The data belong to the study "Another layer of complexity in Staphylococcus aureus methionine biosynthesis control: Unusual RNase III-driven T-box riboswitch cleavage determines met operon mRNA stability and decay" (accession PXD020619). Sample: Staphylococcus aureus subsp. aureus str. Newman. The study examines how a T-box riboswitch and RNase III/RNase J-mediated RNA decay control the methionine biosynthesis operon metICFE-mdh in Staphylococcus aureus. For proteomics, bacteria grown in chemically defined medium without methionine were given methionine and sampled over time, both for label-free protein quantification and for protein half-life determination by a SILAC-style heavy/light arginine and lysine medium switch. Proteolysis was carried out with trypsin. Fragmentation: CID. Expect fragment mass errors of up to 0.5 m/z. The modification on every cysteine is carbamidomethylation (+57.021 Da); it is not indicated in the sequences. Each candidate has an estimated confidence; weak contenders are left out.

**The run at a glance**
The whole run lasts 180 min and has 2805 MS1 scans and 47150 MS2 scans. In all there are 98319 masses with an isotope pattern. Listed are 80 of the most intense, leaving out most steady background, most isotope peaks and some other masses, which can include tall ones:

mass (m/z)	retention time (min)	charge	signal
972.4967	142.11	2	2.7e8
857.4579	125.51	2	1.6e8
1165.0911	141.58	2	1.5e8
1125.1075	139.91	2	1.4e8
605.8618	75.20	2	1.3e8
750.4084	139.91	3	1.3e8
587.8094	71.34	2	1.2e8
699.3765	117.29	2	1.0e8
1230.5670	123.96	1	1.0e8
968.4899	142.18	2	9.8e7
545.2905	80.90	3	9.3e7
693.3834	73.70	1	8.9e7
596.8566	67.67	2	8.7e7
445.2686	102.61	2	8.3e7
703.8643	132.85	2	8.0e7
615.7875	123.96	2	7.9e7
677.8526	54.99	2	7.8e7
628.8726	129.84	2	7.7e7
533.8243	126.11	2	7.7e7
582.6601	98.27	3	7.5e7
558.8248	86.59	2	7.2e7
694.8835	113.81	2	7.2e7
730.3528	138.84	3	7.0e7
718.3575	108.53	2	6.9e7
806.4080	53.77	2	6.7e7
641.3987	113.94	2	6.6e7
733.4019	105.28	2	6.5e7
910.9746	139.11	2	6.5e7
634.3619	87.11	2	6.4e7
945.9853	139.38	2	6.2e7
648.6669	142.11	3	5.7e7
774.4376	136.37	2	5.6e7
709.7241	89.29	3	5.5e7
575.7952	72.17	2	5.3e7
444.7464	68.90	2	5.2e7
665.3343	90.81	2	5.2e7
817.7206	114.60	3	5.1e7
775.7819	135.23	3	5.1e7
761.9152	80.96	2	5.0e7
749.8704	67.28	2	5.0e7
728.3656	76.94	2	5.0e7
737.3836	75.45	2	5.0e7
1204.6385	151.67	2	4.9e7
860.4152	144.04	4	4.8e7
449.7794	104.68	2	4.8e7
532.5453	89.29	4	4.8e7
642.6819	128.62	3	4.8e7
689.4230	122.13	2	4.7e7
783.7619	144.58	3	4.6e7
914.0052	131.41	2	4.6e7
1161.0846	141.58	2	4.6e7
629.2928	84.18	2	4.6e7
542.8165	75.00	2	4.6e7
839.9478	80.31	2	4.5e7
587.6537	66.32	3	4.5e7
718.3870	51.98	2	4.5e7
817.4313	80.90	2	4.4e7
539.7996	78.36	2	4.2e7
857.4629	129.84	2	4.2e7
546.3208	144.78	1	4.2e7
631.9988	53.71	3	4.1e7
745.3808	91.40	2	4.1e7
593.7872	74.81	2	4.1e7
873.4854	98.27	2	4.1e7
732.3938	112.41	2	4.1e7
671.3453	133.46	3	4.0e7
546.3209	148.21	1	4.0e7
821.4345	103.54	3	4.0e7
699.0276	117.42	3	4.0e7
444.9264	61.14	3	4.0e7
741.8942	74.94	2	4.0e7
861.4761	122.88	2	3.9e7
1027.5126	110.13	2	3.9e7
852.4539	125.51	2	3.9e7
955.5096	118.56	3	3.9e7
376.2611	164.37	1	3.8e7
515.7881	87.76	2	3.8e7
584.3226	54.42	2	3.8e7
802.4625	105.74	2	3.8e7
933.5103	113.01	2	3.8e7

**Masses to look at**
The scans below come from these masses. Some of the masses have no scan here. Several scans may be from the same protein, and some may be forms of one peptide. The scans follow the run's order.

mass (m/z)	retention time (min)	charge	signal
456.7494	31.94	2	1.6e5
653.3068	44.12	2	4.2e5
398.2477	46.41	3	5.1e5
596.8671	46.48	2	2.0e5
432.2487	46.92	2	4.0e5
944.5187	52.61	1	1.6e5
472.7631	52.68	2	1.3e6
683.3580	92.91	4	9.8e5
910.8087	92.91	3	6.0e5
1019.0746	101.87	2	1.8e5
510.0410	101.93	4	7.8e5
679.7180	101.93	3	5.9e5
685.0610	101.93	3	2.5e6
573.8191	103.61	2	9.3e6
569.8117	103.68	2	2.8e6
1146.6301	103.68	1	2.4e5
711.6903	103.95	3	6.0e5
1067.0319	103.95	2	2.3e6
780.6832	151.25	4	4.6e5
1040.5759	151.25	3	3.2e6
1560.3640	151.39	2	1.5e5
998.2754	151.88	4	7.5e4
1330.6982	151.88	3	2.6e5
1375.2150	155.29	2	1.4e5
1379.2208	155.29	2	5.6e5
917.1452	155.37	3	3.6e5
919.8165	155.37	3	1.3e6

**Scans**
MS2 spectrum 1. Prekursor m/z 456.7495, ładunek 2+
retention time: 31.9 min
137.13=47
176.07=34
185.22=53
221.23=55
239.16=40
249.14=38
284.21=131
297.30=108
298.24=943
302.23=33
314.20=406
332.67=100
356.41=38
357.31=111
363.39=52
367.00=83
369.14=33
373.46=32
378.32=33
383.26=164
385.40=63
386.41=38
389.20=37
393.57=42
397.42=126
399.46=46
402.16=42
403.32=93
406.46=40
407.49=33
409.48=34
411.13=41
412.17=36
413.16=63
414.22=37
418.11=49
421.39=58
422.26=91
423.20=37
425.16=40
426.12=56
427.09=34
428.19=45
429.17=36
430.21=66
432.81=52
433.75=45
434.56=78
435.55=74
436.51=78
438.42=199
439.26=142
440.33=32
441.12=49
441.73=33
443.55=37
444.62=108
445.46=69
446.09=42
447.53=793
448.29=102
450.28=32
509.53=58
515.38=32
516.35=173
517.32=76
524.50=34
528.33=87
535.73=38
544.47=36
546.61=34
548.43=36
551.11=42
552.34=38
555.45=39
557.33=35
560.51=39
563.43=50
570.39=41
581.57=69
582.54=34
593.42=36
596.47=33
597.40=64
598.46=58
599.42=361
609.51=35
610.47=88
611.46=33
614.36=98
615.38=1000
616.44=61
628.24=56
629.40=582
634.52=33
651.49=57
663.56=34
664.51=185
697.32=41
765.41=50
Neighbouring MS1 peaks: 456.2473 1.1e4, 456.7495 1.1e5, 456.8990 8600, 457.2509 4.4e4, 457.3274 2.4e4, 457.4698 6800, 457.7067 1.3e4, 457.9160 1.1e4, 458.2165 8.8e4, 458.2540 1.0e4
Putative peptide: FK(+8)ISDER(+10) (high)
From: Ribitol-5-phosphate cytidylyltransferase 1 (tarI1, Q99WW8)
Annotation: 447.53 precursor-H2O²⁺, 629.40 y5, 314.20 y2, 599.42 b5, 516.35 y4, 383.26 y6²⁺, 284.21 b2, 397.42 b3, 297.30 y2-NH3, 517.32 y4 M+1, 185.22 y1

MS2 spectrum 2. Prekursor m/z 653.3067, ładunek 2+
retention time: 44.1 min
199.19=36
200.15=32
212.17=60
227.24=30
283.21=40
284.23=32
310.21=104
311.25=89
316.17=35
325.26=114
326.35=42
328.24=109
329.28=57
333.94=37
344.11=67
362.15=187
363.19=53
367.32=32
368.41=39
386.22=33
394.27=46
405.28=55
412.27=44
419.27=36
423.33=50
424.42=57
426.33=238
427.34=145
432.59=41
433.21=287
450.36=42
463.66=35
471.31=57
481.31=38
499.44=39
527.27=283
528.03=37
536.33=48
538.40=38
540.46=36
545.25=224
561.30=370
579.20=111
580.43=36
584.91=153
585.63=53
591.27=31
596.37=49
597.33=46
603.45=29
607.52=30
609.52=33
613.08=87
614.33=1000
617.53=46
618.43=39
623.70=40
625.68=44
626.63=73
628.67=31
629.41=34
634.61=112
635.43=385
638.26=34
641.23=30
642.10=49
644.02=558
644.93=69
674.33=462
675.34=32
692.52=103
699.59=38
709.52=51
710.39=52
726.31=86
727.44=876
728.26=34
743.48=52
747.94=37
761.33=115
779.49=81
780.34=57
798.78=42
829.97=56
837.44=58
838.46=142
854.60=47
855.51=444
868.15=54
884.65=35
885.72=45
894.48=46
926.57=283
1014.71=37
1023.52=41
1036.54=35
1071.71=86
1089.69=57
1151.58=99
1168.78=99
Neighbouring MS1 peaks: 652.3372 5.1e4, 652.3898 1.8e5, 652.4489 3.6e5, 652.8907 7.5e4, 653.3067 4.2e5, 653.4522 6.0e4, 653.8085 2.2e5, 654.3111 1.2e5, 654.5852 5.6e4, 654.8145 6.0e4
Putative peptide: ESYAQLSDEQK(+8) (high)
From: Ribitol-5-phosphate cytidylyltransferase 1 (tarI1, Q99WW8)
Annotation: 614.33 y5, 727.44 y6, 644.02 precursor-H2O²⁺, 674.33 b6-H2O, 855.51 y7, 561.30 b5-H2O, 433.21 b4-H2O, 527.27 y4, 926.57 y8, 545.25 y9²⁺, 362.15 b3-H2O, 838.46 y7-NH3, 761.33 b7-H2O, 579.20 b5, 692.52 b6, 1151.58 b10, 779.49 b7, 837.44 y7-H2O, 1089.69 y9, 710.39 y6-NH3, 709.52 y6-H2O, 423.33 a4, 596.37 y5-H2O, 394.27 y3-H2O, 894.48 b8, 412.27 y3, 1023.52 b9, 283.21 y2, 199.19 b2-H2O, 728.26 y6 M+1

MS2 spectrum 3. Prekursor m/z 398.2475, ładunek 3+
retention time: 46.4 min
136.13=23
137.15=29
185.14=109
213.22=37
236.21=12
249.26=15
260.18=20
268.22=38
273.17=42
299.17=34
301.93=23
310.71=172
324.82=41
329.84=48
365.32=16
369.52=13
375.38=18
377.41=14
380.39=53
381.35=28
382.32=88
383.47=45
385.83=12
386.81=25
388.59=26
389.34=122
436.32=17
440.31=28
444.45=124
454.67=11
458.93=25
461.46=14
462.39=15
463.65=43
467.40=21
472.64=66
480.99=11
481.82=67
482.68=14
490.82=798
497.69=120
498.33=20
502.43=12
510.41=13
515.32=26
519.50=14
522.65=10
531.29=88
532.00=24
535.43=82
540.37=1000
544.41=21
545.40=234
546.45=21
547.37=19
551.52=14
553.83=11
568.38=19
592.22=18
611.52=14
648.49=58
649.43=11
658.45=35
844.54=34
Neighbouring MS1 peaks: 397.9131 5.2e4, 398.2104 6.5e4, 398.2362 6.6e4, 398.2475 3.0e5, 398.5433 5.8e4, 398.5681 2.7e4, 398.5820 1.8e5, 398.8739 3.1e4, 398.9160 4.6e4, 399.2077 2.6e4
Putative peptide: LVK(+8)GELYNIK(+8) (high)
From: Ribitol-5-phosphate cytidylyltransferase 1 (tarI1, Q99WW8)
Annotation: 540.37 y9²⁺, 490.82 y8²⁺, 545.40 y4, 389.34 b4-NH3, 185.14 a2, 531.29 y9-H2O²⁺, 382.32 y3, 535.43 b5, 648.49 b6, 329.84 y5²⁺, 324.82 b6²⁺, 213.22 b2, 658.45 y5, 844.54 y7, 137.15 y1-H2O, 136.13 Y immonium, 546.45 y4 M+1, 649.43 b6 M+1

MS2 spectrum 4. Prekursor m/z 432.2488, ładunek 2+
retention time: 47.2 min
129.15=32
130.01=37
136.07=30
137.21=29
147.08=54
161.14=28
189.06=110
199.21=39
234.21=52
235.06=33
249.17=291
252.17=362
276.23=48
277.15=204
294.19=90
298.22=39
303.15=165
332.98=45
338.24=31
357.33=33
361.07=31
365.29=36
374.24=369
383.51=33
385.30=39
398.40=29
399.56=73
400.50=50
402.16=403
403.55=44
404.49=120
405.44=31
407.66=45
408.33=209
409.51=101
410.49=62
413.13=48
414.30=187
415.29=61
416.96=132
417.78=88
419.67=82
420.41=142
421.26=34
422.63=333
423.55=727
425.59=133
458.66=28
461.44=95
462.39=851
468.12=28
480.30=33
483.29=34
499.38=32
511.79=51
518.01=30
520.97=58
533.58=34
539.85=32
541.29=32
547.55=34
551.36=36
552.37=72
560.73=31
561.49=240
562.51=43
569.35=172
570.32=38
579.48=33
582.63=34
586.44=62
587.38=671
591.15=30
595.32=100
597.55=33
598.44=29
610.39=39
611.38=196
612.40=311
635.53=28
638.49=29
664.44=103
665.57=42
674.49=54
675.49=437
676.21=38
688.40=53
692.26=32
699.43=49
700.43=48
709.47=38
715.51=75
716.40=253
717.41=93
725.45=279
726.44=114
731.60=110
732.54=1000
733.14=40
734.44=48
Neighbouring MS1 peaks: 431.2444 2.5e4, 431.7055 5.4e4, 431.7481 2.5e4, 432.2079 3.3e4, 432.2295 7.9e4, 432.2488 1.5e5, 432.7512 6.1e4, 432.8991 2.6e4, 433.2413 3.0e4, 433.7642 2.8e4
Putative peptide: MGNVPLPK(+8) (high)
From: Ribitol-5-phosphate cytidylyltransferase 1 (tarI1, Q99WW8) (or a close relative)
Annotation: 732.54 y7, 462.39 y4, 423.55 precursor-H2O²⁺, 675.49 y6, 402.16 b4, 252.17 y2, 612.40 b6, 561.49 y5, 303.15 b3, 189.06 b2, 595.32 b6-NH3, 715.51 y7-NH3, 234.21 y2-H2O, 562.51 y5 M+1, 709.47 b7, 365.29 y3, 499.38 b5, 161.14 a2

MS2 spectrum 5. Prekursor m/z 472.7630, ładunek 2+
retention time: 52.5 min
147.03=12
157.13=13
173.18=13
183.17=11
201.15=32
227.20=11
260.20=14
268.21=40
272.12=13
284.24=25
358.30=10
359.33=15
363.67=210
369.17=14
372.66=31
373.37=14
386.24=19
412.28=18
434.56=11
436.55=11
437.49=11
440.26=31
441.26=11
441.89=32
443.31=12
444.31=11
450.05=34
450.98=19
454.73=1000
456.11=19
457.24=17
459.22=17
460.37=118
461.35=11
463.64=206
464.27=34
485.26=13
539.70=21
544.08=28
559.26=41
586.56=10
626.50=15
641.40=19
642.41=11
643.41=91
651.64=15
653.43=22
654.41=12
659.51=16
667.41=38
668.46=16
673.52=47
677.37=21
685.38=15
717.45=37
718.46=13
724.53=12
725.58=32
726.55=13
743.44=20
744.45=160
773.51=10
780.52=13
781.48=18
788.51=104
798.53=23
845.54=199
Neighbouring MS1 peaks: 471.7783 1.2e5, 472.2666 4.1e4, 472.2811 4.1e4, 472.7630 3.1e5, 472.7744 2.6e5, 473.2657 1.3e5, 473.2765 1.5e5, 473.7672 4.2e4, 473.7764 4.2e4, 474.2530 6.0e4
Putative peptide: VTTPYDLK(+8) (high)
From: Ribitol-5-phosphate cytidylyltransferase 1 (tarI1, Q99WW8) (or a close relative)
Annotation: 363.67 y6-H2O²⁺, 463.64 precursor-H2O²⁺, 845.54 y7, 744.45 y6, 643.41 y5, 268.21 y2, 201.15 b2, 372.66 y6²⁺, 284.24 b3-H2O, 677.37 b6

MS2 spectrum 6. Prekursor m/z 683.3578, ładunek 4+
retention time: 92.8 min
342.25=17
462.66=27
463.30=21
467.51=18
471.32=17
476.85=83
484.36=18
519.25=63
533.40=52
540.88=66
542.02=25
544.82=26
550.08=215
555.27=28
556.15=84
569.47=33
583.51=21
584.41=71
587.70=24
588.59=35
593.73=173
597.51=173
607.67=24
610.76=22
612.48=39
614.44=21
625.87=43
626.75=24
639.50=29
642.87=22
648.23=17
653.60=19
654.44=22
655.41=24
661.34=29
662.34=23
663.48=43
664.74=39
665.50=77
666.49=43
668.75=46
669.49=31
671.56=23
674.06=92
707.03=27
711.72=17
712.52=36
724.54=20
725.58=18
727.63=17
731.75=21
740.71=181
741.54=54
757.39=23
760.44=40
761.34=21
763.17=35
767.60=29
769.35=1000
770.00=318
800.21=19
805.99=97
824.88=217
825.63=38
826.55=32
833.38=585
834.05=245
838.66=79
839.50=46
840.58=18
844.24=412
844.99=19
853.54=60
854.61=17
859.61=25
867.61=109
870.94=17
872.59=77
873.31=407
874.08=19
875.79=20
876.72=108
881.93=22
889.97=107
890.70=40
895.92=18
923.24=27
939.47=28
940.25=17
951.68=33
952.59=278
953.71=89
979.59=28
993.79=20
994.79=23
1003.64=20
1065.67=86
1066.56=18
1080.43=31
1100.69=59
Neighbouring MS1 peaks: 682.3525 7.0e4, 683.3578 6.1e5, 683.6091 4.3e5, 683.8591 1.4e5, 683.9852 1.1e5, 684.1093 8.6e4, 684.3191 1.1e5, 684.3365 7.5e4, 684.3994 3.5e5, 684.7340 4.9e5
Putative peptide: ISDER(+10)IEVIQGGSDR(+10)NDTIMNIVK(+8) (high)
From: Ribitol-5-phosphate cytidylyltransferase 1 (tarI1, Q99WW8)
Annotation: 769.35 y14²⁺, 833.38 y15²⁺, 844.24 y22³⁺, 873.31 y23³⁺, 952.59 b8, 824.88 y15-NH3²⁺ or y15-H2O²⁺, 740.71 y13²⁺, 593.73 y16³⁺, 597.51 b10²⁺ or b16³⁺, 889.97 y16²⁺, 805.99 y21³⁺, 953.71 b8 M+1, 1065.67 b9, 556.15 y15³⁺, 476.85 b8²⁺, 612.48 y5, 1066.56 b9 M+1

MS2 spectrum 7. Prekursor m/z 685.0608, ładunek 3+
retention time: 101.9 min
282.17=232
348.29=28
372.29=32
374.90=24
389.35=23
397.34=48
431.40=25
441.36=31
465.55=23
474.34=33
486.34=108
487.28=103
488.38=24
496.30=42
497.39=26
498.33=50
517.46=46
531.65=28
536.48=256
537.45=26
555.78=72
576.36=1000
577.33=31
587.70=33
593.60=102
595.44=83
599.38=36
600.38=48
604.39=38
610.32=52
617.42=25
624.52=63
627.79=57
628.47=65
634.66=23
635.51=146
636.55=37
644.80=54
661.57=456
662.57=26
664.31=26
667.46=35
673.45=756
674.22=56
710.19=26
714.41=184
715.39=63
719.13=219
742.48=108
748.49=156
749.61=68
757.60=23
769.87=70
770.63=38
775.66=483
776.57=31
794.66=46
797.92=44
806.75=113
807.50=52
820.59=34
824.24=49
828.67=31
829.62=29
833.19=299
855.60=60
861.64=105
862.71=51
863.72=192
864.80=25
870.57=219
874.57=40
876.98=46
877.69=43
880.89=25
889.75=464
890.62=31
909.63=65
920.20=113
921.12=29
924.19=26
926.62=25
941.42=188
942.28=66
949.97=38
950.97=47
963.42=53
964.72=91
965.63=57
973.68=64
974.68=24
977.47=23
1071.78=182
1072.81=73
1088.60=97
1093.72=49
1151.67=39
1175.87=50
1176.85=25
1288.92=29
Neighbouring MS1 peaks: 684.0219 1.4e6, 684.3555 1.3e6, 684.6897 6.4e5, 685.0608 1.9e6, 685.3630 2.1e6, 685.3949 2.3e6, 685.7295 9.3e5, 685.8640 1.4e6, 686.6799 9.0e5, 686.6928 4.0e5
Putative peptide: QFLDLDNK(+8)PILIHTLEK(+8) (medium); or QFLDIDNK(+8)PILIHTIEK(+8) (very low)
The I/L forms fit the peaks equally well.
From: Ribitol-5-phosphate cytidylyltransferase 1 (tarI1, Q99WW8) (or a close relative)
Annotation (first sequence): 775.66 y13²⁺, 889.75 y15²⁺, 661.57 y11²⁺, 833.19 y14²⁺, 536.48 y9²⁺, 719.13 y12²⁺, 714.41 b6-H2O, 1071.78 y9, 748.49 y6, 635.51 y5, 486.34 b4-H2O, 861.64 y7, 593.60 y15³⁺, 595.44 y10-H2O²⁺, 1072.81 y9 M+1, 749.61 y6 M+1, 862.71 y7 M+1, 498.33 y4, 397.34 y3, 636.55 y5 M+1, 389.35 b3

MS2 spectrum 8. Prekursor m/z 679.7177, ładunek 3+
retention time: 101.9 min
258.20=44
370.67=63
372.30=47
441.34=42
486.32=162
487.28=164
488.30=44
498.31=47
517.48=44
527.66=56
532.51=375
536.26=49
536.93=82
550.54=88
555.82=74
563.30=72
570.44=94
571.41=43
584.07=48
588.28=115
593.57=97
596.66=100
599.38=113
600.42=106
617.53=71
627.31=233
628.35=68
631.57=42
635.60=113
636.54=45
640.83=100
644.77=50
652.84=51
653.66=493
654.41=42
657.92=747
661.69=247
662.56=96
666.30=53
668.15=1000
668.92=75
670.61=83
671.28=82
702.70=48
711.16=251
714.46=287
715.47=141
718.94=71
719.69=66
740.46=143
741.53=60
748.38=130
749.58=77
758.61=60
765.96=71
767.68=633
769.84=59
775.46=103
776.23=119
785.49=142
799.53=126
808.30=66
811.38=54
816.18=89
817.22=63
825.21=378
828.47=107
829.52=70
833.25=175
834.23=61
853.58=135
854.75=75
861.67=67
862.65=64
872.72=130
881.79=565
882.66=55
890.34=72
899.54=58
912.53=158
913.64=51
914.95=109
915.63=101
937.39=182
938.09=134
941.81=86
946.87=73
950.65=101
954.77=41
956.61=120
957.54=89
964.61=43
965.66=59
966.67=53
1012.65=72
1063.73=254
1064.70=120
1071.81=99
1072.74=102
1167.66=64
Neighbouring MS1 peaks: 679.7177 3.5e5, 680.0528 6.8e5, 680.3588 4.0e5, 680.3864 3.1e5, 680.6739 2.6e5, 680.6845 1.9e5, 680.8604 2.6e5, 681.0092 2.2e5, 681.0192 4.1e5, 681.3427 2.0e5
Putative peptide: QFLDLDNKPILIHTLEK (fairly high); or QFLDIDNKPILIHTIEK (very low)
The I/L forms fit the peaks equally well.
From: Ribitol-5-phosphate cytidylyltransferase 1 (tarI1, Q99WW8) (or a close relative)
Annotation (first sequence): 767.68 y13²⁺, 881.79 y15²⁺ or b15²⁺, 653.66 y11²⁺, 825.21 y14²⁺ or b14²⁺, 532.51 y9²⁺, 714.46 b6-H2O, 1063.73 y9, 711.16 y12²⁺, 627.31 y5, 487.28 b4-NH3, 486.32 b4-H2O, 740.46 y6, 715.47 b6-H2O M+1, 853.58 y7, 872.72 b15-H2O²⁺ or y15-H2O²⁺, 1064.70 y9 M+1, 599.38 b5-H2O, 828.47 b7-H2O, 596.66 y10²⁺, 816.18 b14-H2O²⁺ or y14-H2O²⁺, 550.54 y14³⁺ or b14³⁺, 854.75 y7 M+1, 617.53 b5, 829.52 b7-H2O M+1, 628.35 y5 M+1, 741.53 y6 M+1, 536.26 b9²⁺, 488.30 b4-NH3 M+1

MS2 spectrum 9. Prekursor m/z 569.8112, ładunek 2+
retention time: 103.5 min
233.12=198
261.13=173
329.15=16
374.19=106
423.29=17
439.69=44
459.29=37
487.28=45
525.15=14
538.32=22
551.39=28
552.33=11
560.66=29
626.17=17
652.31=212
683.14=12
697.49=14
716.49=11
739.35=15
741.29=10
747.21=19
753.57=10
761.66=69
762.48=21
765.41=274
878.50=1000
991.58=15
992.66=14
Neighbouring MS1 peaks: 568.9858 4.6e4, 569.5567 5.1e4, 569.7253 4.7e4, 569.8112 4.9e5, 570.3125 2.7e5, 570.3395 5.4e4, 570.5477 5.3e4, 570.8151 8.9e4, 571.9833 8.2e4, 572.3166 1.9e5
Putative peptide: FILINDFEK (high)
From: Ribitol-5-phosphate cytidylyltransferase 1 (tarI1, Q99WW8)
Annotation: 878.50 y7, 765.41 y6, 652.31 y5, 233.12 a2, 261.13 b2, 374.19 b3, 487.28 b4, 439.69 y7²⁺, 459.29 a4, 538.32 y4, 423.29 y3

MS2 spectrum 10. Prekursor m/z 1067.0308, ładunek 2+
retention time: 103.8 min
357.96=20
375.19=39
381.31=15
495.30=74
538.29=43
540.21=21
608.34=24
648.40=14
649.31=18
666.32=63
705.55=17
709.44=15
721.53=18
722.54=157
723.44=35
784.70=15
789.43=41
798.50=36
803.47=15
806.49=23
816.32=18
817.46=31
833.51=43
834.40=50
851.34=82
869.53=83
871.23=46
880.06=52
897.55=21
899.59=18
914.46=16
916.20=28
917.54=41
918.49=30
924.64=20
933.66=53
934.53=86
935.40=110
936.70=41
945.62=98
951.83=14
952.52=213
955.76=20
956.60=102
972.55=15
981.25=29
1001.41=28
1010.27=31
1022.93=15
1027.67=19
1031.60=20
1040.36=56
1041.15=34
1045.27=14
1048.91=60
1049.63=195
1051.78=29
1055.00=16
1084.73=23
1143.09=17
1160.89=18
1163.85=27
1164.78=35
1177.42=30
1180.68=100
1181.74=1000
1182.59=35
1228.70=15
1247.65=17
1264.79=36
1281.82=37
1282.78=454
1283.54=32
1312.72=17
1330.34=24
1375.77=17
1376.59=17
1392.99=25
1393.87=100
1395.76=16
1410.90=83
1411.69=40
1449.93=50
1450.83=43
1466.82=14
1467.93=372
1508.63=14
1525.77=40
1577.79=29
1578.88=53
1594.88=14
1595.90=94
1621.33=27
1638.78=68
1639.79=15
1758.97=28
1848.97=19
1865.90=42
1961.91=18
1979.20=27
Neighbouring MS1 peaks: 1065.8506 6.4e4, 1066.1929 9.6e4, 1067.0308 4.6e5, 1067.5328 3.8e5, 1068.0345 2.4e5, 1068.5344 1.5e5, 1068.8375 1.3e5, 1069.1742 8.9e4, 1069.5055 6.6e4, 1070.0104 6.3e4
Putative peptide: NEMYQGQTPQSFNINLLK(+8) (high)
From: Ribitol-5-phosphate cytidylyltransferase 1 (tarI1, Q99WW8)
Annotation: 1181.74 y10, 1282.78 y11, 1467.93 y13, 952.52 b8, 1049.63 b9, 722.54 y6, 935.40 b8-NH3, 956.60 y8, 1393.87 y12-NH3, 945.62 y16²⁺, 1595.90 y14, 934.53 b8-H2O, 869.53 y7, 1410.90 y12, 851.34 b7, 495.30 y4, 1638.78 b14, 666.32 b5, 1578.88 y14-NH3, 880.06 y15²⁺, 834.40 b7-NH3, 1449.93 y13-H2O, 538.29 b4, 833.51 b7-H2O, 1865.90 b16, 1411.69 b12, 1525.77 b13, 375.19 b3, 1264.79 y11-H2O, 798.50 y14²⁺, 1164.78 y10-NH3, 1182.59 y10 M+1, 1010.27 y17²⁺, 1177.42 b10, 1758.97 y15, 1163.85 y10-H2O, 608.34 y5, 1084.73 y9, 1031.60 b9-H2O, 649.31 b5-NH3, 1639.79 b14 M+1, 381.31 y3

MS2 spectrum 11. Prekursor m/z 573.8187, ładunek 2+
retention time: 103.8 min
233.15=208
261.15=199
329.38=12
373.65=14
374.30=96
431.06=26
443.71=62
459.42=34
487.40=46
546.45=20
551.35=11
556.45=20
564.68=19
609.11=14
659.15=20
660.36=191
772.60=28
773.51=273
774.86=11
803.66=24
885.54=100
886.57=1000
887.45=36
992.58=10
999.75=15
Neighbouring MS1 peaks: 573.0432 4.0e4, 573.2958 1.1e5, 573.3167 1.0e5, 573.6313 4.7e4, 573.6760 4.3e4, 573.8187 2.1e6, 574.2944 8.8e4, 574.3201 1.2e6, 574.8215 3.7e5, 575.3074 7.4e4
Relative to scan 9, the neutral mass is about 8.02 Da heavier. Recurring here: that scan's b2, b3 and b4. Shifted by that mass, divided by the ion's charge: scan 9's y5 to 660.36, y6 to 773.51, y7 to 886.57, y7²⁺ to 443.71.
Putative peptide: FILINDFEK(+8) (high)
From: Ribitol-5-phosphate cytidylyltransferase 1 (tarI1, Q99WW8)
Annotation: 886.57 y7, 773.51 y6, 233.15 a2, 261.15 b2, 660.36 y5, 374.30 b3, 443.71 y7²⁺, 487.40 b4, 887.45 y7 M+1, 459.42 a4, 992.58 b8

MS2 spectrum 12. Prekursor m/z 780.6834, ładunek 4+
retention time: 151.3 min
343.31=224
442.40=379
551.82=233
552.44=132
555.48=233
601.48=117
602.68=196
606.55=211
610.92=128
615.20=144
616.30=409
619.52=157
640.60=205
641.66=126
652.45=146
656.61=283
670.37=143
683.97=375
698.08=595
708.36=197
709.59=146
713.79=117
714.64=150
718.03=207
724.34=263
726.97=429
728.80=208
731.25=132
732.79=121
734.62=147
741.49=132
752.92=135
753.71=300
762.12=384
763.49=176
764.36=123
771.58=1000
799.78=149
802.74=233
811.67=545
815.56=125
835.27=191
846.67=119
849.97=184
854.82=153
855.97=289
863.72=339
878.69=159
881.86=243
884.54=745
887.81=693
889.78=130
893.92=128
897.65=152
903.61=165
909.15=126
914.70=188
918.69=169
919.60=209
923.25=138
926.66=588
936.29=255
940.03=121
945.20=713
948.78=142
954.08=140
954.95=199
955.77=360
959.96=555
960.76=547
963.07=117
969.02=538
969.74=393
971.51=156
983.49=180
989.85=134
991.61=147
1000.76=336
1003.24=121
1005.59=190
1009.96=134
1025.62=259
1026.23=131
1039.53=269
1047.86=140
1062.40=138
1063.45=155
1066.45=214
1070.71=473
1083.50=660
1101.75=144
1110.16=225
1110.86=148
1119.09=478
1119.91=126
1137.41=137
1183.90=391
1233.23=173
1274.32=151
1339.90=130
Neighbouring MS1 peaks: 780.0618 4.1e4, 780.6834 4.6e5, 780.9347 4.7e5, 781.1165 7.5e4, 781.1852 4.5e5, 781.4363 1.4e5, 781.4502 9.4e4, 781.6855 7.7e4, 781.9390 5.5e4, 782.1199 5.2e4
Putative peptide: IIK(+8)ENIQAALEYGAVDTVIDAIDTIVTSK(+8) (high)
From: Ribitol-5-phosphate cytidylyltransferase 1 (tarI1, Q99WW8)
Annotation: 771.58 y7, 884.54 y8, 945.20 y18²⁺, 1083.50 b20²⁺, 698.08 b12²⁺, 811.67 b15²⁺, 969.02 b18²⁺, 1119.09 b21²⁺, 1070.71 y10, 1183.90 y11, 762.12 b14²⁺, 442.40 y4, 955.77 y9, 863.72 y17²⁺, 656.61 y6, 1025.62 b19²⁺, 555.48 y5, 343.31 y3, 1066.45 y20²⁺, 606.55 b5, 919.60 b17²⁺, 835.27 y16²⁺, 918.69 b8, 799.78 y15²⁺, 1101.75 y21²⁺, 1137.41 y22²⁺, 1009.96 y19²⁺, 989.85 b9, 1339.90 b25²⁺

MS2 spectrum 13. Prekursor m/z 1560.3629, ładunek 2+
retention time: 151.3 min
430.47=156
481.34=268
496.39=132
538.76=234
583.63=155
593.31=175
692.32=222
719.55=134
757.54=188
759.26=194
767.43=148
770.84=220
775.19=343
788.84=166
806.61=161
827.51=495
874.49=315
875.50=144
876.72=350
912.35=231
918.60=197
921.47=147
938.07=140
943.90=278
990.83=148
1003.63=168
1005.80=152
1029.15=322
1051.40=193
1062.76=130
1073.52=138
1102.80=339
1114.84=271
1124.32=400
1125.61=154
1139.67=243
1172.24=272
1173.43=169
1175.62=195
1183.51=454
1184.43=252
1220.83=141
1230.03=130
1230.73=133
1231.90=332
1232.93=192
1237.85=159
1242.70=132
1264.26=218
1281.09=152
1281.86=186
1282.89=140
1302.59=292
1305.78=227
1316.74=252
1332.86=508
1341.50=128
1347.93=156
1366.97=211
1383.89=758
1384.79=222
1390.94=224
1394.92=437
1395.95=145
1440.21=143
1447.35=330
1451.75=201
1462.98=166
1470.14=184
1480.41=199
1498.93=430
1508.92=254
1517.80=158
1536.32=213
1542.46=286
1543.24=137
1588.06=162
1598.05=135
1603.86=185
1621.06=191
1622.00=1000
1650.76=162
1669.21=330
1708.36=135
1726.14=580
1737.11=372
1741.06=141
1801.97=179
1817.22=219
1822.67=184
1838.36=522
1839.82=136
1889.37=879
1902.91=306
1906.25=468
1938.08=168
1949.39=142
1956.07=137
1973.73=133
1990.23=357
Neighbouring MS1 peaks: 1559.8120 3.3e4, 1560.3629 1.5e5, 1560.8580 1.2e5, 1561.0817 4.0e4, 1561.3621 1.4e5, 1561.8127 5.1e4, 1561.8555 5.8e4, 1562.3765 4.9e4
Putative peptide: IIK(+8)ENIQAALEYGAVDTVIDAIDTIVTSK(+8) (high)
From: Ribitol-5-phosphate cytidylyltransferase 1 (tarI1, Q99WW8)
Annotation: 1622.00 b15, 1383.89 y13, 1726.14 y17, 1394.92 b12, 1498.93 y14, 1737.11 b16, 1102.80 b10, 1231.90 b11, 1447.35 y27²⁺, 1669.21 y16, 1384.79 y13 M+1, 1366.97 a12, 918.60 b8, 1232.93 b11 M+1, 1395.95 b12 M+1, 1282.89 y12, 1598.05 y15, 719.55 b6

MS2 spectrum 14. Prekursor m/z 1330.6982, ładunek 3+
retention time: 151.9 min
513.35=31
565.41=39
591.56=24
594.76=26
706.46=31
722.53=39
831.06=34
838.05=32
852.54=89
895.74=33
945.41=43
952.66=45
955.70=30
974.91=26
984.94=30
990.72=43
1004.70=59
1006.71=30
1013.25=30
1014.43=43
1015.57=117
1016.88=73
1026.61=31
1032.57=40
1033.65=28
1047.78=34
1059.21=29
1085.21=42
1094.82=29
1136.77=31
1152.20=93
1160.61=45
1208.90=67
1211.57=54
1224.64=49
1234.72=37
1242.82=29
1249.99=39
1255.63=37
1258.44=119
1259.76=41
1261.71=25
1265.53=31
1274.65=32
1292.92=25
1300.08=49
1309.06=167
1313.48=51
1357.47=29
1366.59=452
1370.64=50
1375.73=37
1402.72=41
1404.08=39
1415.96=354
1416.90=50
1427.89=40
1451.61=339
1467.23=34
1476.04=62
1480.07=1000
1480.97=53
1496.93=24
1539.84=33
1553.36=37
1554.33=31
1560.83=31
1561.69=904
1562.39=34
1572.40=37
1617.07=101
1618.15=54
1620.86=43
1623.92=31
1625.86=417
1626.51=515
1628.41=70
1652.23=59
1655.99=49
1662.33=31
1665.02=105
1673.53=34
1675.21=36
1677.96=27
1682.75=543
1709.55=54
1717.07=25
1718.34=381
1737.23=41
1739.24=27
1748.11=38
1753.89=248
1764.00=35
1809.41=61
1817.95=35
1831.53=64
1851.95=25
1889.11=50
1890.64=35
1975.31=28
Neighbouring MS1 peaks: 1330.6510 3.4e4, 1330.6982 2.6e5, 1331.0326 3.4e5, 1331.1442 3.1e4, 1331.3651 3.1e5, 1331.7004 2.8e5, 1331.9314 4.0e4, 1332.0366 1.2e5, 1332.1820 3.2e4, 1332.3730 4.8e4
Putative peptide: ENIQAALEYGAVDTVIDAIDTIVTSK(+8)DNQTIDAIPVR(+10) (high)
From: Ribitol-5-phosphate cytidylyltransferase 1 (tarI1, Q99WW8)
Annotation: 1480.07 y28²⁺, 1561.69 y29²⁺, 1682.75 y31²⁺, 1366.59 y25²⁺, 1625.86 y30²⁺, 1718.34 y32²⁺, 1415.96 y26²⁺, 1451.61 y27²⁺, 1753.89 y33²⁺, 1309.06 y24²⁺, 1258.44 y23²⁺, 1015.57 b9-NH3, 1617.07 y30-H2O²⁺, 1152.20 y21²⁺, 852.54 b8-NH3, 1889.11 y17, 1655.99 b31²⁺, 1160.61 b11, 1259.76 b12, 1427.89 b27²⁺, 1032.57 b9, 565.41 y5, 1136.77 y10, 1059.21 y19²⁺, 1094.82 y20²⁺, 1033.65 b9 M+1

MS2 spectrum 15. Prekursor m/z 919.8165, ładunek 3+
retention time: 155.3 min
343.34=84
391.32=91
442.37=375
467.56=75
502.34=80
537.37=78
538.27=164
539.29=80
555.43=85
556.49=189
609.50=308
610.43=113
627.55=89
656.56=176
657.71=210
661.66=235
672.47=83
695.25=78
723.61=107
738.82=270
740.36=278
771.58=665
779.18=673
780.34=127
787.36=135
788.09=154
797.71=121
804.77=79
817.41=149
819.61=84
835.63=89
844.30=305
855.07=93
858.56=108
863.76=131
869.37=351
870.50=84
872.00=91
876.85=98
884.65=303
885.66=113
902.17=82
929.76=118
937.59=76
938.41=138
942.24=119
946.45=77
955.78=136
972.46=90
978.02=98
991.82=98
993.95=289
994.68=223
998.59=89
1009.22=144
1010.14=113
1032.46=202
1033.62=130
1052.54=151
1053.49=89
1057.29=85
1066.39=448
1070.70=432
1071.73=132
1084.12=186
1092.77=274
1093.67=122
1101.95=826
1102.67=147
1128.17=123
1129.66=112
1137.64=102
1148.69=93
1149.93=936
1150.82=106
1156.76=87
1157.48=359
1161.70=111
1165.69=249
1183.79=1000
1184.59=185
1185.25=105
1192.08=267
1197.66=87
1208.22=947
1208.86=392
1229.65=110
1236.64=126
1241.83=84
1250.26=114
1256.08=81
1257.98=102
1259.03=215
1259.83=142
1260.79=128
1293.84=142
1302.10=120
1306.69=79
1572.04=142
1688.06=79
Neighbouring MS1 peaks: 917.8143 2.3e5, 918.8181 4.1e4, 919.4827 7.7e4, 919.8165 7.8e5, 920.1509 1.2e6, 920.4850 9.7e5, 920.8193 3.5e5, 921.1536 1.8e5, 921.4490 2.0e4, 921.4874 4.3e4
Against scan 12, this peptide measures about 362.28 Da lighter. The peaks in common include scan 12's y6, y7, y8, y9, y10, y11, y17²⁺ and y20²⁺. Shifted by that mass, divided by the ion's charge: that scan's b8 to 556.49 (b5 here), b9 to 627.55 (b6 here), b18²⁺ to 788.09 (b15²⁺ here), b19²⁺ to 844.30 (b16²⁺ here), b20²⁺ to 902.17 (b17²⁺ here).
Putative peptide: ENIQAALEYGAVDTVIDAIDTIVTSK(+8) (high)
From: Ribitol-5-phosphate cytidylyltransferase 1 (tarI1, Q99WW8)
Annotation: 1183.79 y11, 1208.22 b23²⁺, 1149.93 b22-H2O²⁺, 1101.95 y21²⁺ or b21²⁺, 779.18 b15-H2O²⁺, 771.58 y7, 1066.39 y20²⁺, 1070.70 y10, 442.37 y4, 844.30 b16²⁺, 884.65 y8, 1259.03 b24²⁺, 556.49 b5, 1184.59 y11 M+1, 656.56 y6, 788.09 b15²⁺, 955.78 y9, 1071.73 y10 M+1, 863.76 y17²⁺, 885.66 y8 M+1, 1257.98 y24²⁺, 627.55 b6, 555.43 y5, 343.34 y3, 902.17 b17²⁺, 1688.06 b16, 537.37 y5-H2O

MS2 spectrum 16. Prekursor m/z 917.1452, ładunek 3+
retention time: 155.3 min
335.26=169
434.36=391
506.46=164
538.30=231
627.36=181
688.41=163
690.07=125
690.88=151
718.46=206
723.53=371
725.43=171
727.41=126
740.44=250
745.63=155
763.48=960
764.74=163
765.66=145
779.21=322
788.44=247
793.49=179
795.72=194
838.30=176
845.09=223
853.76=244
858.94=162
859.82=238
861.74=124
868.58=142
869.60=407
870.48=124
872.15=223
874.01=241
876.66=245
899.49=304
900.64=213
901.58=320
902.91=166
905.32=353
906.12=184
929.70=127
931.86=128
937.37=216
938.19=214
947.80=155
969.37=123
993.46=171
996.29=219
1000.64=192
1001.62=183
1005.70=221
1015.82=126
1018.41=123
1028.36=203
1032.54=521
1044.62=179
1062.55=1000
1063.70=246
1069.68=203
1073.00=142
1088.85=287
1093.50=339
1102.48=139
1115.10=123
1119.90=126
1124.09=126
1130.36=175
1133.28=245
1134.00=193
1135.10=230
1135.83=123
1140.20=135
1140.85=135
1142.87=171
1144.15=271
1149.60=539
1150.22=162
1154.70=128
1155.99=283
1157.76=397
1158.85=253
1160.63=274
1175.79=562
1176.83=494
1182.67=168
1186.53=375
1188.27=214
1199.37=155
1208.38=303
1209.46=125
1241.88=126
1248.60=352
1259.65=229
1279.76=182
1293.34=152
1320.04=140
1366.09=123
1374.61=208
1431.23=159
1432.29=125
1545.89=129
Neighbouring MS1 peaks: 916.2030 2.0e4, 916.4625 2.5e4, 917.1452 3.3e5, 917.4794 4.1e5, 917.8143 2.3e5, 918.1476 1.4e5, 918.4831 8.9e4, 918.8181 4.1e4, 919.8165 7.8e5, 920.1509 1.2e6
Compared with scan 15, the neutral mass is about 8.01 Da lighter. Recurring here: that scan's b6 and b23²⁺. Moved by the same mass: that scan's y3 to 335.26, y4 to 434.36, y7 to 763.48, y8 to 876.66, y10 to 1062.55.
Putative peptide: ENIQAALEYGAVDTVIDAIDTIVTSK (high)
From: Ribitol-5-phosphate cytidylyltransferase 1 (tarI1, Q99WW8)
Annotation: 1062.55 y10, 763.48 y7, 1175.79 y11, 1149.60 b22-H2O²⁺, 1032.54 b9, 1176.83 y11 M+1, 869.60 b8, 434.36 y4, 779.21 b15-H2O²⁺, 1208.38 b23²⁺, 1160.63 b11, 740.44 b7, 1063.70 y10 M+1, 876.66 y8, 1133.28 y22²⁺, 859.82 y17²⁺, 538.30 b5-H2O, 1259.65 b12, 1005.70 y19²⁺, 795.72 y15²⁺, 627.36 b6, 1044.62 y10-H2O, 335.26 y3, 1293.34 b25-H2O²⁺, 870.48 b8 M+1

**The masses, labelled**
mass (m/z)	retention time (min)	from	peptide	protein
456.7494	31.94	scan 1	FK(+8)ISDER(+10)	tarI1
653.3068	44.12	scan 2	ESYAQLSDEQK(+8)	tarI1
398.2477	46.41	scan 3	LVK(+8)GELYNIK(+8)	tarI1
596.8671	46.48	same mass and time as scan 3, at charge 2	LVK(+8)GELYNIK(+8)	tarI1
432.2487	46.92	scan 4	MGNVPLPK(+8)	tarI1 (or a close relative)
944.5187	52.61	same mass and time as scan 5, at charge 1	VTTPYDLK(+8)	tarI1 (or a close relative)
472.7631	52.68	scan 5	VTTPYDLK(+8)	tarI1 (or a close relative)
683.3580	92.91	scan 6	ISDER(+10)IEVIQGGSDR(+10)NDTIMNIVK(+8)	tarI1
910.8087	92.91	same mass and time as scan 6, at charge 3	ISDER(+10)IEVIQGGSDR(+10)NDTIMNIVK(+8)	tarI1
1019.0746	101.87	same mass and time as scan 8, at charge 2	QFLDLDNKPILIHTLEK	tarI1 (or a close relative)
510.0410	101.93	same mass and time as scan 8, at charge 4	QFLDLDNKPILIHTLEK	tarI1 (or a close relative)
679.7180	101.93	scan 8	QFLDLDNKPILIHTLEK	tarI1 (or a close relative)
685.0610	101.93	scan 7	QFLDLDNK(+8)PILIHTLEK(+8) (I or L uncertain)	tarI1 (or a close relative)
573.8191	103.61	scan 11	FILINDFEK(+8)	tarI1
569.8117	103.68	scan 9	FILINDFEK	tarI1
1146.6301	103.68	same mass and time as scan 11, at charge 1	FILINDFEK(+8)	tarI1
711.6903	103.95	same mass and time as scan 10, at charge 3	NEMYQGQTPQSFNINLLK(+8)	tarI1
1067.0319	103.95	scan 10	NEMYQGQTPQSFNINLLK(+8)	tarI1
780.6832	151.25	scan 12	IIK(+8)ENIQAALEYGAVDTVIDAIDTIVTSK(+8)	tarI1
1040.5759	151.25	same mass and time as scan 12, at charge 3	IIK(+8)ENIQAALEYGAVDTVIDAIDTIVTSK(+8)	tarI1
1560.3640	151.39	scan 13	IIK(+8)ENIQAALEYGAVDTVIDAIDTIVTSK(+8)	tarI1
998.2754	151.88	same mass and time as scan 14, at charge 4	ENIQAALEYGAVDTVIDAIDTIVTSK(+8)DNQTIDAIPVR(+10)	tarI1
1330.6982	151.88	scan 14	ENIQAALEYGAVDTVIDAIDTIVTSK(+8)DNQTIDAIPVR(+10)	tarI1
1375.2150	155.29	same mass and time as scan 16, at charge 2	ENIQAALEYGAVDTVIDAIDTIVTSK	tarI1
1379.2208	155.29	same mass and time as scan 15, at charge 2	ENIQAALEYGAVDTVIDAIDTIVTSK(+8)	tarI1
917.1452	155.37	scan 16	ENIQAALEYGAVDTVIDAIDTIVTSK	tarI1
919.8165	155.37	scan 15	ENIQAALEYGAVDTVIDAIDTIVTSK(+8)	tarI1

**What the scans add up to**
- Scans 1, 2, 3, 4, 5, 6, 7, 8, 9, 10, 11, 12, 13, 14, 15 and 16: 12 peptides of Ribitol-5-phosphate cytidylyltransferase 1 (tarI1, Q99WW8). These scans cover residues 15-48, 68-93, 121-189 and 208-225 of its 238 residues. 3 of the peptides could also come from a close relative.